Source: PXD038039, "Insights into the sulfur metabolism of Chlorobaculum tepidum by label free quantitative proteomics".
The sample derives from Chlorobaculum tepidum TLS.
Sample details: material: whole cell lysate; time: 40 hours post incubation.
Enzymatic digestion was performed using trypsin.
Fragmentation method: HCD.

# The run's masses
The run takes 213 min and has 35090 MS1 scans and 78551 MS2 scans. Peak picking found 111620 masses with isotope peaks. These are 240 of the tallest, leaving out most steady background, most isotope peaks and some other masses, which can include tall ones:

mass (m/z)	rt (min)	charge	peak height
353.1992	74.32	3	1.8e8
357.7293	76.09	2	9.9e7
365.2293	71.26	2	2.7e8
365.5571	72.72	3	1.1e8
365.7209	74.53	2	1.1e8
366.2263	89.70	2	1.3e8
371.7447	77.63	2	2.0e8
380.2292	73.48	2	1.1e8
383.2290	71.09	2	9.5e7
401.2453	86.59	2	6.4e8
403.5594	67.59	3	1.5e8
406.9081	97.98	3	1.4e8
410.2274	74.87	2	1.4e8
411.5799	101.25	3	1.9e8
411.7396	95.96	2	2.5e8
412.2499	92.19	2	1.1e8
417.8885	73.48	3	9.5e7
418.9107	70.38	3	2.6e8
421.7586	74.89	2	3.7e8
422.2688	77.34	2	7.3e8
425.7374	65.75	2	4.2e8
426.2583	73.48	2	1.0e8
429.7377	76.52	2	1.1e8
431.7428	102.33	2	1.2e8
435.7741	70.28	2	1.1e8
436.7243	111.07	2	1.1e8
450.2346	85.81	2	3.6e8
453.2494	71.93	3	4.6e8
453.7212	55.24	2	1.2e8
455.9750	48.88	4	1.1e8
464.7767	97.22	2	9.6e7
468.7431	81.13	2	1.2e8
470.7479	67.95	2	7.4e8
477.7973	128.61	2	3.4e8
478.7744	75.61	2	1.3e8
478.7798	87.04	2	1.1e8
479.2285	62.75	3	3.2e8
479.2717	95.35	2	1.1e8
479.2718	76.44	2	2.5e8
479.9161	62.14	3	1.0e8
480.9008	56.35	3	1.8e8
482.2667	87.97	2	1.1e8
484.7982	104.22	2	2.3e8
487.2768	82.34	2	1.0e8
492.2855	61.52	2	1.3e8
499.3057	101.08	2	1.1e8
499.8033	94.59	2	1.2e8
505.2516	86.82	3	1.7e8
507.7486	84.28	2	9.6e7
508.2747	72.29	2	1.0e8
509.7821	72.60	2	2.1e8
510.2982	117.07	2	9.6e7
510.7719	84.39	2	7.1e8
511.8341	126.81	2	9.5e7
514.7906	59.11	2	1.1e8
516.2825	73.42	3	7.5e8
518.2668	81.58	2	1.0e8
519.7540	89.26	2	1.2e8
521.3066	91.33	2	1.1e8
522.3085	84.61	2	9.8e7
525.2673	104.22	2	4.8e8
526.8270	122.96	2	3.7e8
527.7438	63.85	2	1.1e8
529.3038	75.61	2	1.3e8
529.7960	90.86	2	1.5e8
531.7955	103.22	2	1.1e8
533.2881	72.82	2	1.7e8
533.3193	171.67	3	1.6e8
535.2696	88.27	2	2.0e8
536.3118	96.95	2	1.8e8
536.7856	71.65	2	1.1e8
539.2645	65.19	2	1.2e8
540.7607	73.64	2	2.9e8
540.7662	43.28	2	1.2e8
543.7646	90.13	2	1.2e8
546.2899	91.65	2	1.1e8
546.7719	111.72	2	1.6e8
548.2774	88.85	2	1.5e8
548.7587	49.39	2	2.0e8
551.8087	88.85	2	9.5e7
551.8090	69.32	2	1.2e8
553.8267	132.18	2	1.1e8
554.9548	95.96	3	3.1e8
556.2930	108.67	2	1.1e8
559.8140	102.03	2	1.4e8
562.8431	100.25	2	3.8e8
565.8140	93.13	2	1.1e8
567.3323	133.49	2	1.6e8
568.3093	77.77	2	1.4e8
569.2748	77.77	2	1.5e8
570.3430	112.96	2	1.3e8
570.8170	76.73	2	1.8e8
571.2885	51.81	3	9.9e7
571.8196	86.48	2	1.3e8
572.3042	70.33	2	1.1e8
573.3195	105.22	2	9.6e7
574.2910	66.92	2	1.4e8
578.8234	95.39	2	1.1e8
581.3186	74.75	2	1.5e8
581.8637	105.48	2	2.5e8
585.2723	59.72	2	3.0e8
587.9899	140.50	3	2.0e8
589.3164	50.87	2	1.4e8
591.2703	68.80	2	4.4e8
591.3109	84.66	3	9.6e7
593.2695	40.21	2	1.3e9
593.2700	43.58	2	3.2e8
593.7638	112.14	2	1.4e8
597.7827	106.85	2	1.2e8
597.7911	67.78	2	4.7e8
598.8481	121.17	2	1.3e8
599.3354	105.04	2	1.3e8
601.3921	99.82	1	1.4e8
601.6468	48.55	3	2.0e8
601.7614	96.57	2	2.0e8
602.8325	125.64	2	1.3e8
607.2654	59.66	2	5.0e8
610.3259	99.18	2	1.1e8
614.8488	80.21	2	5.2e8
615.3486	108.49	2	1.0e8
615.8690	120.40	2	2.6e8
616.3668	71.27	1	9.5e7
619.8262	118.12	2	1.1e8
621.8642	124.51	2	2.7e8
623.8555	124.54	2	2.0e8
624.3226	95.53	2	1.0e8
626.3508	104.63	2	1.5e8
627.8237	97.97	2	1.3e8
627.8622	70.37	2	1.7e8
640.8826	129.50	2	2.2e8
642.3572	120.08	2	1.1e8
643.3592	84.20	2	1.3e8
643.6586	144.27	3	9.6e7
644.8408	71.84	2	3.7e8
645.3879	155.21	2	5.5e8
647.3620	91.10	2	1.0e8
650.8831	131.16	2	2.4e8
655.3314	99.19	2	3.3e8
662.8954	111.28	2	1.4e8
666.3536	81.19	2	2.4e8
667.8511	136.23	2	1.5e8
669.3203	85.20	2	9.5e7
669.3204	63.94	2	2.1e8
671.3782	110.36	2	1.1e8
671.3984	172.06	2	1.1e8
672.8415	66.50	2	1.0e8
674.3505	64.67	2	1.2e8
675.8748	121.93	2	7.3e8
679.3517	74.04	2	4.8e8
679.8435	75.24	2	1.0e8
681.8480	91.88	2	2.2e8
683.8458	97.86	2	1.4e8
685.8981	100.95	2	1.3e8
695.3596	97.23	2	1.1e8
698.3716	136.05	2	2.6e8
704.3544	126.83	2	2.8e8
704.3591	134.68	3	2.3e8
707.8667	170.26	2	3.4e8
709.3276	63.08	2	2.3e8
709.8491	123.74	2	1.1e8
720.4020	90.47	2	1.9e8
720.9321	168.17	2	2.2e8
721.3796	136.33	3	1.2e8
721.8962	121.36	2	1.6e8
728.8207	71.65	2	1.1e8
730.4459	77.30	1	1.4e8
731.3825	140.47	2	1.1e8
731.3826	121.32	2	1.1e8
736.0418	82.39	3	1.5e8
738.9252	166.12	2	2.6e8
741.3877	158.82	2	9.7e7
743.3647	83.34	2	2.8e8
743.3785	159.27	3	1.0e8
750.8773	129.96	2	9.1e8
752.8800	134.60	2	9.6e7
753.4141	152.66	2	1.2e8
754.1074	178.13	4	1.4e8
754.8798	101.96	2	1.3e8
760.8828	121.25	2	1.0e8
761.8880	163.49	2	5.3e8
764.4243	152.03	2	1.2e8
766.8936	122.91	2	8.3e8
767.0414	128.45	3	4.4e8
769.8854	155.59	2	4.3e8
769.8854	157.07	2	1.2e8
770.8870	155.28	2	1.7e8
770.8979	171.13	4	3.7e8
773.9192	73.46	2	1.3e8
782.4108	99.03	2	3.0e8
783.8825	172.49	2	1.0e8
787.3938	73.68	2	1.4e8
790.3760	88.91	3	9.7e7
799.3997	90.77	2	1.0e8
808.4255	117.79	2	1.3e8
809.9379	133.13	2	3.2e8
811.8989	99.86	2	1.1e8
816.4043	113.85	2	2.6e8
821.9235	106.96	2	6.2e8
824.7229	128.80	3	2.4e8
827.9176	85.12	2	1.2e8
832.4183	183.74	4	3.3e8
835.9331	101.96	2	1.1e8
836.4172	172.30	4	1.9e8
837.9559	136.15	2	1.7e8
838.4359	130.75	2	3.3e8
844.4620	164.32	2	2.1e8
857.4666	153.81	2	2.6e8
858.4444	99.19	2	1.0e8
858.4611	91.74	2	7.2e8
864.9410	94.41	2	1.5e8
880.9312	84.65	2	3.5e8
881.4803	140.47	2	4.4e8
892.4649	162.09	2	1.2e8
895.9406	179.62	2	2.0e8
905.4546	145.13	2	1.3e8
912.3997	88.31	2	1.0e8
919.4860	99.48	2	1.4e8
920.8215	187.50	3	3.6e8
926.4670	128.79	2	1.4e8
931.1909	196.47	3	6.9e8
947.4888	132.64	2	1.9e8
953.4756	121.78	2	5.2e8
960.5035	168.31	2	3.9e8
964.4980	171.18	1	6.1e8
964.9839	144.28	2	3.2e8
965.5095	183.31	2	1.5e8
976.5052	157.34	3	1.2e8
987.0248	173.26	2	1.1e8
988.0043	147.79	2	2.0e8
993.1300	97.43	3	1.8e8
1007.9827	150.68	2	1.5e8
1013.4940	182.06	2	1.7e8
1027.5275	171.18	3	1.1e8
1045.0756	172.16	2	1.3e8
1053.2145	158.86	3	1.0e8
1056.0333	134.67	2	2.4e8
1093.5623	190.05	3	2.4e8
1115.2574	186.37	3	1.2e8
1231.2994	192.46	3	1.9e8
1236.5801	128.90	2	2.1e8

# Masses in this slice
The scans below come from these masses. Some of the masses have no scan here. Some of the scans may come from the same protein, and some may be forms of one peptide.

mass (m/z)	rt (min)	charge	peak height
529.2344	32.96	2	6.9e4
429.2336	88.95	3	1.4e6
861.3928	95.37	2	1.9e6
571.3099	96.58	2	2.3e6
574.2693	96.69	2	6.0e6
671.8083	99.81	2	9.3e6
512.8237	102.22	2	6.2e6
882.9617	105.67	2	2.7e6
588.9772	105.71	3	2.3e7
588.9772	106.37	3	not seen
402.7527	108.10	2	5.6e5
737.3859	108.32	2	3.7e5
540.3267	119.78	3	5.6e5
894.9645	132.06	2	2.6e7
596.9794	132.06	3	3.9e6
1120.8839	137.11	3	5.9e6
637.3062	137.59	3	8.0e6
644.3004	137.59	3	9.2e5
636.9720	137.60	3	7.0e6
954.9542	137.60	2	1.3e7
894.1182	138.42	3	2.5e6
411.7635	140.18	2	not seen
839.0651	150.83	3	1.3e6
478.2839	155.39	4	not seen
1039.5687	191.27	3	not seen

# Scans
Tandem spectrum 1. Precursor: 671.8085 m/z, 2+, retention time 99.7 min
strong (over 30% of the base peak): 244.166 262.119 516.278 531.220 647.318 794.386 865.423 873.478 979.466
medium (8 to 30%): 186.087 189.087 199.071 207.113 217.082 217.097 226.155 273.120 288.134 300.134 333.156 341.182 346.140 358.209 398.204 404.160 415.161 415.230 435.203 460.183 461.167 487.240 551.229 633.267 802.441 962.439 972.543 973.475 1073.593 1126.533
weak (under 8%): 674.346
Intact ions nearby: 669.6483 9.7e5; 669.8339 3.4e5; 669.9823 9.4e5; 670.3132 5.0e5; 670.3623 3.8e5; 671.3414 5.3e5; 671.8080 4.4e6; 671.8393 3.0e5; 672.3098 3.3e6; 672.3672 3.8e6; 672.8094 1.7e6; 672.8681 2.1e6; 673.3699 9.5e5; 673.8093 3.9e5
Interpreted peaks: 244.17 is y2, 358.21 is y3, 415.23 is y4, 516.28 is y5, 647.32 is y6, 794.39 is y7, 865.42 is y8, 979.47 is y9, 1126.53 is y10, 217.08 is b2, 226.16 is y2-18, 341.18 is y3-17, 398.20 is y4-17, 962.44 is y9-17, 199.07 is b2-18, 346.14 is b3-18, 460.18 is b4-18, 461.17 is b4-17, 531.22 is b5-18, 189.09 is a2, 186.09 is internal NA, 262.12 is internal FN, 273.12 is internal TGN, 333.16 is internal FNA, 404.16 is internal MTGN
Sequence: ESFNAFMTGNPK, almost certain, 99%
Probable co-eluting peptide: AAGATVAGVASVVDR [z=2] - 802.44 is y8, 873.48 is y9, 972.54 is y10, 1073.59 is y11

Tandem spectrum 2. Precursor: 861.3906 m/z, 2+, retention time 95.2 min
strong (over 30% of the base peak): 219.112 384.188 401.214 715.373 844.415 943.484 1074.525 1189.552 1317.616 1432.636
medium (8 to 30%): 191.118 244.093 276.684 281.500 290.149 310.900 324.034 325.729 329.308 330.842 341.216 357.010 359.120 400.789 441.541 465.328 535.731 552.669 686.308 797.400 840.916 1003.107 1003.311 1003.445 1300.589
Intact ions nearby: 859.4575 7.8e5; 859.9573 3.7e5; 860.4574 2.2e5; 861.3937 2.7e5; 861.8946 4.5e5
Interpreted peaks: 401.21 is y3, 715.37 is y7, 844.42 is y8, 943.48 is y9, 1074.53 is y10, 1189.55 is y11, 1317.62 is y12, 1432.64 is y13, 219.11 is b2, 290.15 is b3, 384.19 is y3-17, 1300.59 is y12-17, 191.12 is a2, 244.09 is internal DQ, 359.12 is internal DQD
Sequence: FAADQDMVEGSGLPER, almost certain, 99%

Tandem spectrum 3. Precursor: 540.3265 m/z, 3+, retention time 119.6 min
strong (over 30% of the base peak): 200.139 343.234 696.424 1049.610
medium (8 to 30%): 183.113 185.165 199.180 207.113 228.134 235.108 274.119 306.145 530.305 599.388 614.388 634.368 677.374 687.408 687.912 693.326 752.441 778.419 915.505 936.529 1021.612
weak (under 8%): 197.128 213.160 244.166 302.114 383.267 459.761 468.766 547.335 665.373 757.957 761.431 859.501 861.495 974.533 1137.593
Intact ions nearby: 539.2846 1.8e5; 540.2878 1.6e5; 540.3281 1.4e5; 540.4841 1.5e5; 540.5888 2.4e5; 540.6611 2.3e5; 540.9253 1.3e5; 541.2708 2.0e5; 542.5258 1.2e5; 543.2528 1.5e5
Interpreted peaks: 343.23 is y3, 614.39 is y6, 696.42 is y13^2+, 228.13 is b2, 687.91 is y13-17^2+, 200.14 is a2, 185.17 is internal VL-28, 197.13 is internal PV, 213.16 is internal VL, 665.37 is internal PNRPTV
Sequence: NLPNRPTVLTGLPVK, highly likely, 90%
Probable co-eluting peptide: VALVVYDYPPGLGKK [z=3] - 383.27 is b4, 599.39 is y6, 859.50 is y8, 974.53 is y9, 1137.59 is y10

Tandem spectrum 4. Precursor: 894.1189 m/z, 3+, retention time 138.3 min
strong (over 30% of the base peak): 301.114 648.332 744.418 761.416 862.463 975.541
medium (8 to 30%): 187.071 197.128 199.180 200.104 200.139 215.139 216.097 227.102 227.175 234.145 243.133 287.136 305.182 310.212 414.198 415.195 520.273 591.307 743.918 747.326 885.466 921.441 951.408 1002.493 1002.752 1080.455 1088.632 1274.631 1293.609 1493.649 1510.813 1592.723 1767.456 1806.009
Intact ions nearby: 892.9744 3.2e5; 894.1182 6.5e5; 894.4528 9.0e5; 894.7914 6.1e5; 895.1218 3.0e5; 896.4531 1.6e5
Interpreted peaks: 234.15 is y2, 305.18 is y3, 520.27 is y5, 591.31 is y6, 648.33 is y7, 761.42 is y8, 862.46 is y9, 975.54 is y10, 1088.63 is y11, 1510.81 is y15, 187.07 is b2, 301.11 is b3, 414.20 is b4, 1493.65 is b13, 747.33 is b13^2+, 1592.72 is b14, 197.13 is internal LT-18, 199.18 is internal LL-28, 200.10 is internal QA, 215.14 is internal LT, 216.10 is internal SQ, 227.18 is internal LL, 243.13 is internal LE, 287.14 is internal ASQ
Sequence: DANLEELQQEHDAVLLTIGASQASK, almost certain, 99%

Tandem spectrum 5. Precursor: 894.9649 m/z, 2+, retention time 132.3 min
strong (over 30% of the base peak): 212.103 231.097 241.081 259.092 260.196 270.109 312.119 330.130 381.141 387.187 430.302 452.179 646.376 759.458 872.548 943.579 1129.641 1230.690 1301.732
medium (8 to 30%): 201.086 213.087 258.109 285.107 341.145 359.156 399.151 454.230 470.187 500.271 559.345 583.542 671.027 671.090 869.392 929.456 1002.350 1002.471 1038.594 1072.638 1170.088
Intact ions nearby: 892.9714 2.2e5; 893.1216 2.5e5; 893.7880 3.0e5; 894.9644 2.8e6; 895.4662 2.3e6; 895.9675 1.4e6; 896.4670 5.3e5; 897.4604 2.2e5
Interpreted peaks: 260.20 is y2, 430.30 is y4, 559.35 is y5, 646.38 is y6, 759.46 is y7, 872.55 is y8, 943.58 is y9, 1129.64 is y11, 1230.69 is y12, 1301.73 is y13, 259.09 is b2, 330.13 is b3, 241.08 is b2-18, 312.12 is b3-18, 399.15 is b4-18, 470.19 is b5-18, 231.10 is a2, 201.09 is internal EA, 258.11 is internal GEA, 359.16 is internal EASA, 387.19 is internal LSEG
Sequence: EEASAATGEALLSEGLIK, almost certain, 99%

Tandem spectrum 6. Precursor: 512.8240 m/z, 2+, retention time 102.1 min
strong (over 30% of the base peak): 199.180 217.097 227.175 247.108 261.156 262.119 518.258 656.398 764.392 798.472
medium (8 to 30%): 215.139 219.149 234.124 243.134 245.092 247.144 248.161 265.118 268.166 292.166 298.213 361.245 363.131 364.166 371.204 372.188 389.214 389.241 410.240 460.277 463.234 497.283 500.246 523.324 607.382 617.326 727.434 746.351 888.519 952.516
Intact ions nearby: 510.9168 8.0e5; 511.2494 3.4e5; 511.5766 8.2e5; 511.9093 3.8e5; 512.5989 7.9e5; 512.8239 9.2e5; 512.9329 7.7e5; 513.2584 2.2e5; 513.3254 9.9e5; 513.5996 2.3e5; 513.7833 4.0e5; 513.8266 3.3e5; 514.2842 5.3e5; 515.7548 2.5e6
Interpreted peaks: 389.24 is y3, 460.28 is y4, 656.40 is y6, 727.43 is y7, 798.47 is y8, 227.18 is b2, 298.21 is b3, 199.18 is a2, 268.17 is internal APV
Sequence: LLAAPVAIEK, almost certain, 99%

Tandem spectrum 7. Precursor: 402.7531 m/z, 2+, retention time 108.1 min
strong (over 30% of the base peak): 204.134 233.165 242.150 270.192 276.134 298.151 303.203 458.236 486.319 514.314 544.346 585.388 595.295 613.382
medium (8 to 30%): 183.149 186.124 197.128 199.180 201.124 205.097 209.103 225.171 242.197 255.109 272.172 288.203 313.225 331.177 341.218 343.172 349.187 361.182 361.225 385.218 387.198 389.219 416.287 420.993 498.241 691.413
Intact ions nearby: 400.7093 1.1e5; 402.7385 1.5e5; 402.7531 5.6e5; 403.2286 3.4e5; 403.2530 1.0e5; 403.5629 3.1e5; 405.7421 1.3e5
Interpreted peaks: 204.13 is y2, 303.20 is y3, 416.29 is y4, 544.35 is y6, 691.41 is y7, 389.22 is b4, 186.12 is y2-18, 233.17 is a2, 361.23 is a4, 242.15 is internal GAL, 276.13 is internal FGA, 341.22 is internal GALV
Sequence: LFGALVGK, almost certain, 99%
Probable co-eluting peptide: RLPFVHADRP [z=3] - 270.19 is b2, 272.17 is y2, 387.20 is y3, 458.24 is y4, 514.31 is b4, 595.30 is y5, 613.38 is b5

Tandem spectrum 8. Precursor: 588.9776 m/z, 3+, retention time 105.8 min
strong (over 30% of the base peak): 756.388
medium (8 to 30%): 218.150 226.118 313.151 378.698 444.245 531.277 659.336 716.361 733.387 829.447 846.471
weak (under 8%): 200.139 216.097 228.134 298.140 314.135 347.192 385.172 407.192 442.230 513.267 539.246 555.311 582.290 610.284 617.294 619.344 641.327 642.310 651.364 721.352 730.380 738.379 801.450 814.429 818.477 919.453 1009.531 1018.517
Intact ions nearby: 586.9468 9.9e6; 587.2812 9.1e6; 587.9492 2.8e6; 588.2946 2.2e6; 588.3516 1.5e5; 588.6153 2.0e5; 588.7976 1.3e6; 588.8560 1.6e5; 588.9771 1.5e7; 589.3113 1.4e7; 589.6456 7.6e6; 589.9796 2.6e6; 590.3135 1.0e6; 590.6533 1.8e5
Interpreted peaks: 218.15 is y2, 347.19 is y3, 444.25 is y4, 531.28 is y5, 659.34 is y6, 756.39 is y7, 378.70 is y7^2+, 919.45 is y8, 407.19 is b3, 619.34 is b5, 733.39 is b6, 846.47 is b7, 1009.53 is b8, 200.14 is y2-18, 513.27 is y5-18, 641.33 is y6-18, 642.31 is y6-17, 738.38 is y7-18, 716.36 is b6-17, 829.45 is b7-17, 818.48 is a7, 216.10 is internal QS, 226.12 is internal PQ, 228.13 is internal LN, 298.14 is internal PEA, 313.15 is internal PQS, 314.14 is internal SPE, 385.17 is internal SPEA, 442.23 is internal DVLN, 539.25 is internal PQSPE, 610.28 is internal PQSPEA
Sequence: YKDVLNLYPQSPEAK, almost certain, 99%

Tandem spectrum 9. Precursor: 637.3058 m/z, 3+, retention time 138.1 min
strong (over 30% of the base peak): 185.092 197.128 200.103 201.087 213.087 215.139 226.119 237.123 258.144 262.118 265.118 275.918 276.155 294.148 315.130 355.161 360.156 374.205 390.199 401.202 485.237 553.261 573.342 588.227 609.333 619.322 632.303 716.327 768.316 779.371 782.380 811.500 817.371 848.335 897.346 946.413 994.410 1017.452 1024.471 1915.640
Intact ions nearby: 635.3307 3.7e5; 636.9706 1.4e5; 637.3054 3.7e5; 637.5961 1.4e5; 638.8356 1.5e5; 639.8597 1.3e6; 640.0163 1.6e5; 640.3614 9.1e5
Interpreted peaks: 276.16 is y2, 390.20 is y3, 553.26 is y4, 716.33 is y5, 817.37 is y6, 946.41 is y7, 1017.45 is y8, 485.24 is b5, 632.30 is b6, 779.37 is b7, 258.14 is a3, 315.13 is internal DAQ
Sequence: VADAQFFLAETYYNEK at M+1, almost certain, 99%

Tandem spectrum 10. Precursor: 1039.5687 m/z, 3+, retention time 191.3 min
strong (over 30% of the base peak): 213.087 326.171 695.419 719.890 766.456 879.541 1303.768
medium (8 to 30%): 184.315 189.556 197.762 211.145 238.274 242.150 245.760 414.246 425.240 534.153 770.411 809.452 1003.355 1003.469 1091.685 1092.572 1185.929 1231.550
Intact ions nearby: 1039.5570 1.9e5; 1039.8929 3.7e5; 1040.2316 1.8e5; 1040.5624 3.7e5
Interpreted peaks: 414.25 is y4, 695.42 is y7, 766.46 is y8, 879.54 is y9, 1091.69 is y11, 1303.77 is y13, 242.15 is b3, 211.15 is internal LP, 213.09 is internal PD, 326.17 is internal PDL, 425.24 is internal PDLV
Sequence: AIGM[Oxidation]PFSPDVEALLNLEPDLVIAPALPAAR, highly likely, 90%

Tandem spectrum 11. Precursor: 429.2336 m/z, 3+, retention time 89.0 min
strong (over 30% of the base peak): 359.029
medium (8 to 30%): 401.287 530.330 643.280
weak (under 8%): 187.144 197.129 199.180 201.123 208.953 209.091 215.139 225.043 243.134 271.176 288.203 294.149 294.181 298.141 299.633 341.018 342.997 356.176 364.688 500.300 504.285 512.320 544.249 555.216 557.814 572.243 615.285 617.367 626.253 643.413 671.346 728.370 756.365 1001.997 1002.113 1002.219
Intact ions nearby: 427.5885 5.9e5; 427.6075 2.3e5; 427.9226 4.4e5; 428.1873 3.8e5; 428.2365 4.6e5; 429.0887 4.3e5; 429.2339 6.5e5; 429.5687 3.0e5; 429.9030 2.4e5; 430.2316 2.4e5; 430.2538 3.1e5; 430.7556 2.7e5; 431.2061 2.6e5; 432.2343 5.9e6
Interpreted peaks: 288.20 is y2, 401.29 is y3, 530.33 is y4, 643.41 is y5, 500.30 is y8^2+, 557.81 is y9^2+, 572.24 is b5, 643.28 is b6, 756.37 is b7, 271.18 is y2-17, 512.32 is y4-18, 555.22 is b5-17, 626.25 is b6-17, 544.25 is a5, 615.29 is a6, 728.37 is a7
Sequence: GNDREALEIIR, almost certain, 99%

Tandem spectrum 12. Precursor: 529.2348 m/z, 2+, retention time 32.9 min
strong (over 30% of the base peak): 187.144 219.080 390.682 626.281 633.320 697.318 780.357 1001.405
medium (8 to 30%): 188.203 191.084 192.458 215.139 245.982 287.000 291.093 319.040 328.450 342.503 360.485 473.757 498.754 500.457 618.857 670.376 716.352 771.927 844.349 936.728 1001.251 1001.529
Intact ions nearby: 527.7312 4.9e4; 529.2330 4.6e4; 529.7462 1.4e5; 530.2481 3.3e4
Interpreted peaks: no assignments
Sequence: unknown

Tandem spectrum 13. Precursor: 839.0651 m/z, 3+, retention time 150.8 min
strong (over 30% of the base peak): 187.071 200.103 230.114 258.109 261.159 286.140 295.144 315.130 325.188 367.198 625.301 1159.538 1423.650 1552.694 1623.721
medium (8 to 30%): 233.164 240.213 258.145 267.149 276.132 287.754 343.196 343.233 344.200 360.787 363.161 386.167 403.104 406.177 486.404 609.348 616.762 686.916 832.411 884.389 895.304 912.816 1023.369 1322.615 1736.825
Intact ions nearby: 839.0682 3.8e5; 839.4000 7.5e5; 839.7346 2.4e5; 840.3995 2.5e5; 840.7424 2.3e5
Interpreted peaks: 625.30 is y4, 1159.54 is y8, 1322.62 is y9, 1423.65 is y10, 1552.69 is y11, 1623.72 is y12, 1736.83 is y13, 286.14 is b3, 258.15 is a3, 258.11 is internal ADA, 315.13 is internal DAQ, 386.17 is internal ADAQ
Sequence: VADAQFFLAETYYNEKWYEK, highly likely, 90%

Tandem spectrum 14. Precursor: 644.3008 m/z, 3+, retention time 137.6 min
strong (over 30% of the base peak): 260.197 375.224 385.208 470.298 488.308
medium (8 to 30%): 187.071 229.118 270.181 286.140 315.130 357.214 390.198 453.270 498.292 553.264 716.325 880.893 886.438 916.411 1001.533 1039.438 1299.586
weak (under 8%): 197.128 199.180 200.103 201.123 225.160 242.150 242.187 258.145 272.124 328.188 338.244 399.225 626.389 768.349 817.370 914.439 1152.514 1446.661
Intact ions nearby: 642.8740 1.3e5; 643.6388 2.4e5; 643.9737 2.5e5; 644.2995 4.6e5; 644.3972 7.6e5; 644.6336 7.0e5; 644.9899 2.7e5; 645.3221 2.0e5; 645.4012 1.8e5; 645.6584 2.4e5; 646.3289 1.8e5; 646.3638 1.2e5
Compared with scan 13, this peptide measures about 584.29 Da lighter. Recurring here: that scan's b3. Shifted by that mass: scan 13's y12 to 1039.44 (y8 here), y13 to 1152.51 (y9 here).
Interpreted peaks: 390.20 is y3, 553.26 is y4, 716.33 is y5, 817.37 is y6, 1039.44 is y8, 1152.51 is y9, 1299.59 is y10, 1446.66 is y11, 880.89 is y14^2+, 916.41 is y15^2+, 286.14 is b3, 258.15 is a3
Sequence: VADAQFFLAETYYNEK + a sodium ion in place of a proton (+21.982 Da) (site open), highly likely, 90%

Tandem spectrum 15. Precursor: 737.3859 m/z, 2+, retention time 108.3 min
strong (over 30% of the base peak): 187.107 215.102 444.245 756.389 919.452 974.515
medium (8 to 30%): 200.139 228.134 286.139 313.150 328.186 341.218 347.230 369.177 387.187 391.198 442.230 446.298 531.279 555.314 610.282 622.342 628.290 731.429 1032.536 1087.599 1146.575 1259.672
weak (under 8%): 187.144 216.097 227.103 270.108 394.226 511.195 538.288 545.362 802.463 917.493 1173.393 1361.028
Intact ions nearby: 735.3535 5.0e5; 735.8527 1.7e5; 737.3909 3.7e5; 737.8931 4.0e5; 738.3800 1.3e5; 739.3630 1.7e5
Relative to scan 8, this peptide measures about 291.15 Da lighter. Recurring here: scan 8's y4, y5, y7 and y8. Moved by the same mass: that scan's b5 to 328.19 (b3 here), b6 to 442.23 (b4 here), b7 to 555.31 (b5 here).
Interpreted peaks: 444.25 is y4, 531.28 is y5, 756.39 is y7, 919.45 is y8, 1032.54 is y9, 1146.58 is y10, 1259.67 is y11, 215.10 is b2, 328.19 is b3, 442.23 is b4, 555.31 is b5, 200.14 is y2-18, 538.29 is b5-17, 187.11 is a2, 216.10 is internal QS, 227.10 is internal PE, 228.13 is internal LN, 313.15 is internal PQS, 341.22 is internal LNL, 391.20 is internal NLY, 610.28 is internal PQSPEA
Sequence: DVLNLYPQSPEAK, almost certain, 99%
Probable co-eluting peptide: DVATLGDAGEVVTVK [z=2] - 286.14 is b3, 347.23 is y3, 387.19 is b4, 446.30 is y4, 545.36 is y5, 731.43 is y7, 802.46 is y8, 917.49 is y9, 974.52 is y10, 1087.60 is y11

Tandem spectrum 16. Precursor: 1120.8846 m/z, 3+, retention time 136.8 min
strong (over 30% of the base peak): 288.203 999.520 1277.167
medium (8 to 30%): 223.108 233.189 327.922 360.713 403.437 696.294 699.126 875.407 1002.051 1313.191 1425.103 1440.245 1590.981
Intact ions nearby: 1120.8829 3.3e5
Interpreted peaks: no assignments
Sequence: no confident match

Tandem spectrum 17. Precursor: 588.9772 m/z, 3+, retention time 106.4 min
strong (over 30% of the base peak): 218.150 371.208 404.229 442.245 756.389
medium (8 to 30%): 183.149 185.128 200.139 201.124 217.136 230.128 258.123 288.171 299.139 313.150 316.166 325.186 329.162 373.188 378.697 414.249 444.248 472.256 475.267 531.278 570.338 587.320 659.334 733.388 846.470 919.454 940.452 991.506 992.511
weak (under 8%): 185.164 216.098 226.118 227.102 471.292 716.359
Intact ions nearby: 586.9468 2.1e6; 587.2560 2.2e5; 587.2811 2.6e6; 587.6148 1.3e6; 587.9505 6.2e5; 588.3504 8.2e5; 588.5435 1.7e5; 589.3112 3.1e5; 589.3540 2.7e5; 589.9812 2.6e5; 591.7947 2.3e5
Same precursor as scan 8. Recurring here: scan 8's b7, y2, y4, y5, y6, y7, y7^2+ and y8.
Interpreted peaks: 218.15 is y2, 444.25 is y4, 531.28 is y5, 659.33 is y6, 756.39 is y7, 378.70 is y7^2+, 919.45 is y8, 733.39 is b6, 846.47 is b7, 200.14 is y2-18, 201.12 is y2-17, 716.36 is b6-17, 992.51 is b8-17, 313.15 is internal PQS
Sequence: YKDVLNLYPQSPEAK, almost certain, 99%

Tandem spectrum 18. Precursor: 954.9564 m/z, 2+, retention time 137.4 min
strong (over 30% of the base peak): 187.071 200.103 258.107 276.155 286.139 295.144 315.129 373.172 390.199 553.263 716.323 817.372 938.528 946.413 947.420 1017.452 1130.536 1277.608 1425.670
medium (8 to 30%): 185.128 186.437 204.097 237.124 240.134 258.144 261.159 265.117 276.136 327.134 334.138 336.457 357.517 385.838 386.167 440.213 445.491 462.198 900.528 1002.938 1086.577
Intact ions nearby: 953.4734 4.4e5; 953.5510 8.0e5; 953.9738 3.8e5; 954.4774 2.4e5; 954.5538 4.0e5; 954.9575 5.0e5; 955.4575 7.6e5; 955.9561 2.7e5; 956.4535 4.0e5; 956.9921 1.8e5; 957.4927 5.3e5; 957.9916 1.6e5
Compared with scan 14, the neutral mass is about 21.98 Da lighter. The peaks in common include scan 14's b3, y3, y4, y5 and y6. Moved by the same mass: scan 14's y8 to 1017.45, y9 to 1130.54, y10 to 1277.61.
Interpreted peaks: 276.16 is y2, 390.20 is y3, 553.26 is y4, 716.32 is y5, 817.37 is y6, 946.41 is y7, 1017.45 is y8, 1130.54 is y9, 1277.61 is y10, 286.14 is b3, 373.17 is y3-17, 258.14 is a3, 185.13 is internal LA, 187.07 is internal AD, 200.10 is internal AQ, 237.12 is internal TY-28, 258.11 is internal ADA, 261.16 is internal FL, 265.12 is internal TY, 276.14 is internal QF, 295.14 is internal FF, 315.13 is internal DAQ, 327.13 is internal YY, 386.17 is internal ADAQ, 462.20 is internal DAQF, 947.42 is y7 iso1
Sequence: VADAQFFLAETYYNEK, almost certain, 99%

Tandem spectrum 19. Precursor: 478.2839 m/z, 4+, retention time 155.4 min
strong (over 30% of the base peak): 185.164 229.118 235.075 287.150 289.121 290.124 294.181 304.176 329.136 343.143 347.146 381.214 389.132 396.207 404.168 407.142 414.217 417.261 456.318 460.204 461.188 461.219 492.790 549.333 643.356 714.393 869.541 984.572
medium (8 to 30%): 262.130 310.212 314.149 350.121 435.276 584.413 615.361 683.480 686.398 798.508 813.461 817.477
Interpreted peaks: 456.32 is y4, 584.41 is y5, 683.48 is y6, 798.51 is y7, 869.54 is y8, 435.28 is y8^2+, 984.57 is y9, 492.79 is y9^2+, 549.33 is y10^2+, 304.18 is b2, 417.26 is b3, 643.36 is b5, 714.39 is b6, 813.46 is b7, 287.15 is b2-17, 615.36 is a5, 686.40 is a6, 310.21 is internal PLV
Sequence: FRLPEAVIDADVKPLVK, almost certain, 99%

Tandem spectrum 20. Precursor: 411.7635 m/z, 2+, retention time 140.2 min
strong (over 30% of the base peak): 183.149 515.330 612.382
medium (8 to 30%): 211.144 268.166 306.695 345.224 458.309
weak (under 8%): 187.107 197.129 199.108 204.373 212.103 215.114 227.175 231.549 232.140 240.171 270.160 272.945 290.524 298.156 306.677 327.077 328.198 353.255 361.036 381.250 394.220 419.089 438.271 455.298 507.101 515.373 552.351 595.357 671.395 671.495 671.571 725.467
Interpreted peaks: 232.14 is y2, 345.22 is y3, 458.31 is y4, 515.33 is y5, 612.38 is y6, 306.70 is y6^2+, 725.47 is y7, 211.14 is b2, 215.11 is y2-17, 328.20 is y3-17, 595.36 is y6-17, 183.15 is a2, 227.18 is internal IL, 268.17 is internal LPG, 381.25 is internal LPGI, 438.27 is internal PGILG
Sequence: PLPGILGR, almost certain, 99%

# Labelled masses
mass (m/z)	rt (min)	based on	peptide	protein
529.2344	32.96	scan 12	unknown	-
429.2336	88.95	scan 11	GNDREALEIIR	Glutamate synthase, small subunit, putative (Q8KFP0)
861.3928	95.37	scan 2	FAADQDMVEGSGLPER	Glutamate synthase, small subunit, putative (Q8KFP0)
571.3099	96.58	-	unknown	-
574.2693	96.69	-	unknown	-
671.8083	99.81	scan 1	ESFNAFMTGNPK	Outer membrane lipoprotein BamD-like domain-containing protein (Q8KEP6)
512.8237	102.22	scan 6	LLAAPVAIEK	Glutamate synthase, small subunit, putative (Q8KFP0)
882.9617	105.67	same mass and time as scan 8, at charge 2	YKDVLNLYPQSPEAK	Outer membrane lipoprotein BamD-like domain-containing protein (Q8KEP6)
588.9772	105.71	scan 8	YKDVLNLYPQSPEAK	Outer membrane lipoprotein BamD-like domain-containing protein (Q8KEP6)
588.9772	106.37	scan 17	YKDVLNLYPQSPEAK	Outer membrane lipoprotein BamD-like domain-containing protein (Q8KEP6)
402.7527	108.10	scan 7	LFGALVGK	Iron(III) ABC transporter, periplasmic iron-binding protein (Q8KFB7)
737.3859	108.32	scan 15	DVLNLYPQSPEAK	Outer membrane lipoprotein BamD-like domain-containing protein (Q8KEP6)
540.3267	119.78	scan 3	NLPNRPTVLTGLPVK	Iron(III) ABC transporter, periplasmic iron-binding protein (Q8KFB7)
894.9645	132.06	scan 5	EEASAATGEALLSEGLIK	Outer membrane lipoprotein BamD-like domain-containing protein (Q8KEP6)
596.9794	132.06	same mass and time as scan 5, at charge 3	EEASAATGEALLSEGLIK	Outer membrane lipoprotein BamD-like domain-containing protein (Q8KEP6)
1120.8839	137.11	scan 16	unknown	-
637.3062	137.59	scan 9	VADAQFFLAETYYNEK at M+1	Outer membrane lipoprotein BamD-like domain-containing protein (Q8KEP6)
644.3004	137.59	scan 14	VADAQFFLAETYYNEK with a sodium ion in place of a proton (+21.982 Da); the site is not settled	Outer membrane lipoprotein BamD-like domain-containing protein (Q8KEP6)
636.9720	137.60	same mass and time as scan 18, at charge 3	VADAQFFLAETYYNEK	Outer membrane lipoprotein BamD-like domain-containing protein (Q8KEP6)
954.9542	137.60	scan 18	VADAQFFLAETYYNEK	Outer membrane lipoprotein BamD-like domain-containing protein (Q8KEP6)
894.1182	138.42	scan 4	DANLEELQQEHDAVLLTIGASQASK	Glutamate synthase, small subunit, putative (Q8KFP0)
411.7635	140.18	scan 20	PLPGILGR	Glutamate synthase, small subunit, putative (Q8KFP0)
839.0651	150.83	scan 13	VADAQFFLAETYYNEKWYEK	Outer membrane lipoprotein BamD-like domain-containing protein (Q8KEP6)
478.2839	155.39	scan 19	FRLPEAVIDADVKPLVK	Glutamate synthase, small subunit, putative (Q8KFP0)
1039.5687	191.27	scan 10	AIGM[Oxidation]PFSPDVEALLNLEPDLVIAPALPAAR	Iron(III) ABC transporter, periplasmic iron-binding protein (Q8KFB7)

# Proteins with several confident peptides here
- Scans 1, 5, 8, 9, 13, 14, 15, 17 and 18: 6 peptides of Outer membrane lipoprotein BamD-like domain-containing protein (CT0640, Q8KEP6). These scans cover residues 135-152, 163-174, 178-197 and 239-253 of its 262 residues.
- Scans 2, 4, 6, 11, 19 and 20: 6 peptides of Glutamate synthase, small subunit, putative (CT0282, Q8KFP0). These scans cover residues 53-63, 67-74, 101-116, 167-183, 197-221 and 308-317 of its 582 residues.
- Scans 3, 7 and 10: 3 peptides of Iron(III) ABC transporter, periplasmic iron-binding protein (CT0410, Q8KFB7). These scans cover residues 158-187, 221-228 and 252-266 of its 403 residues.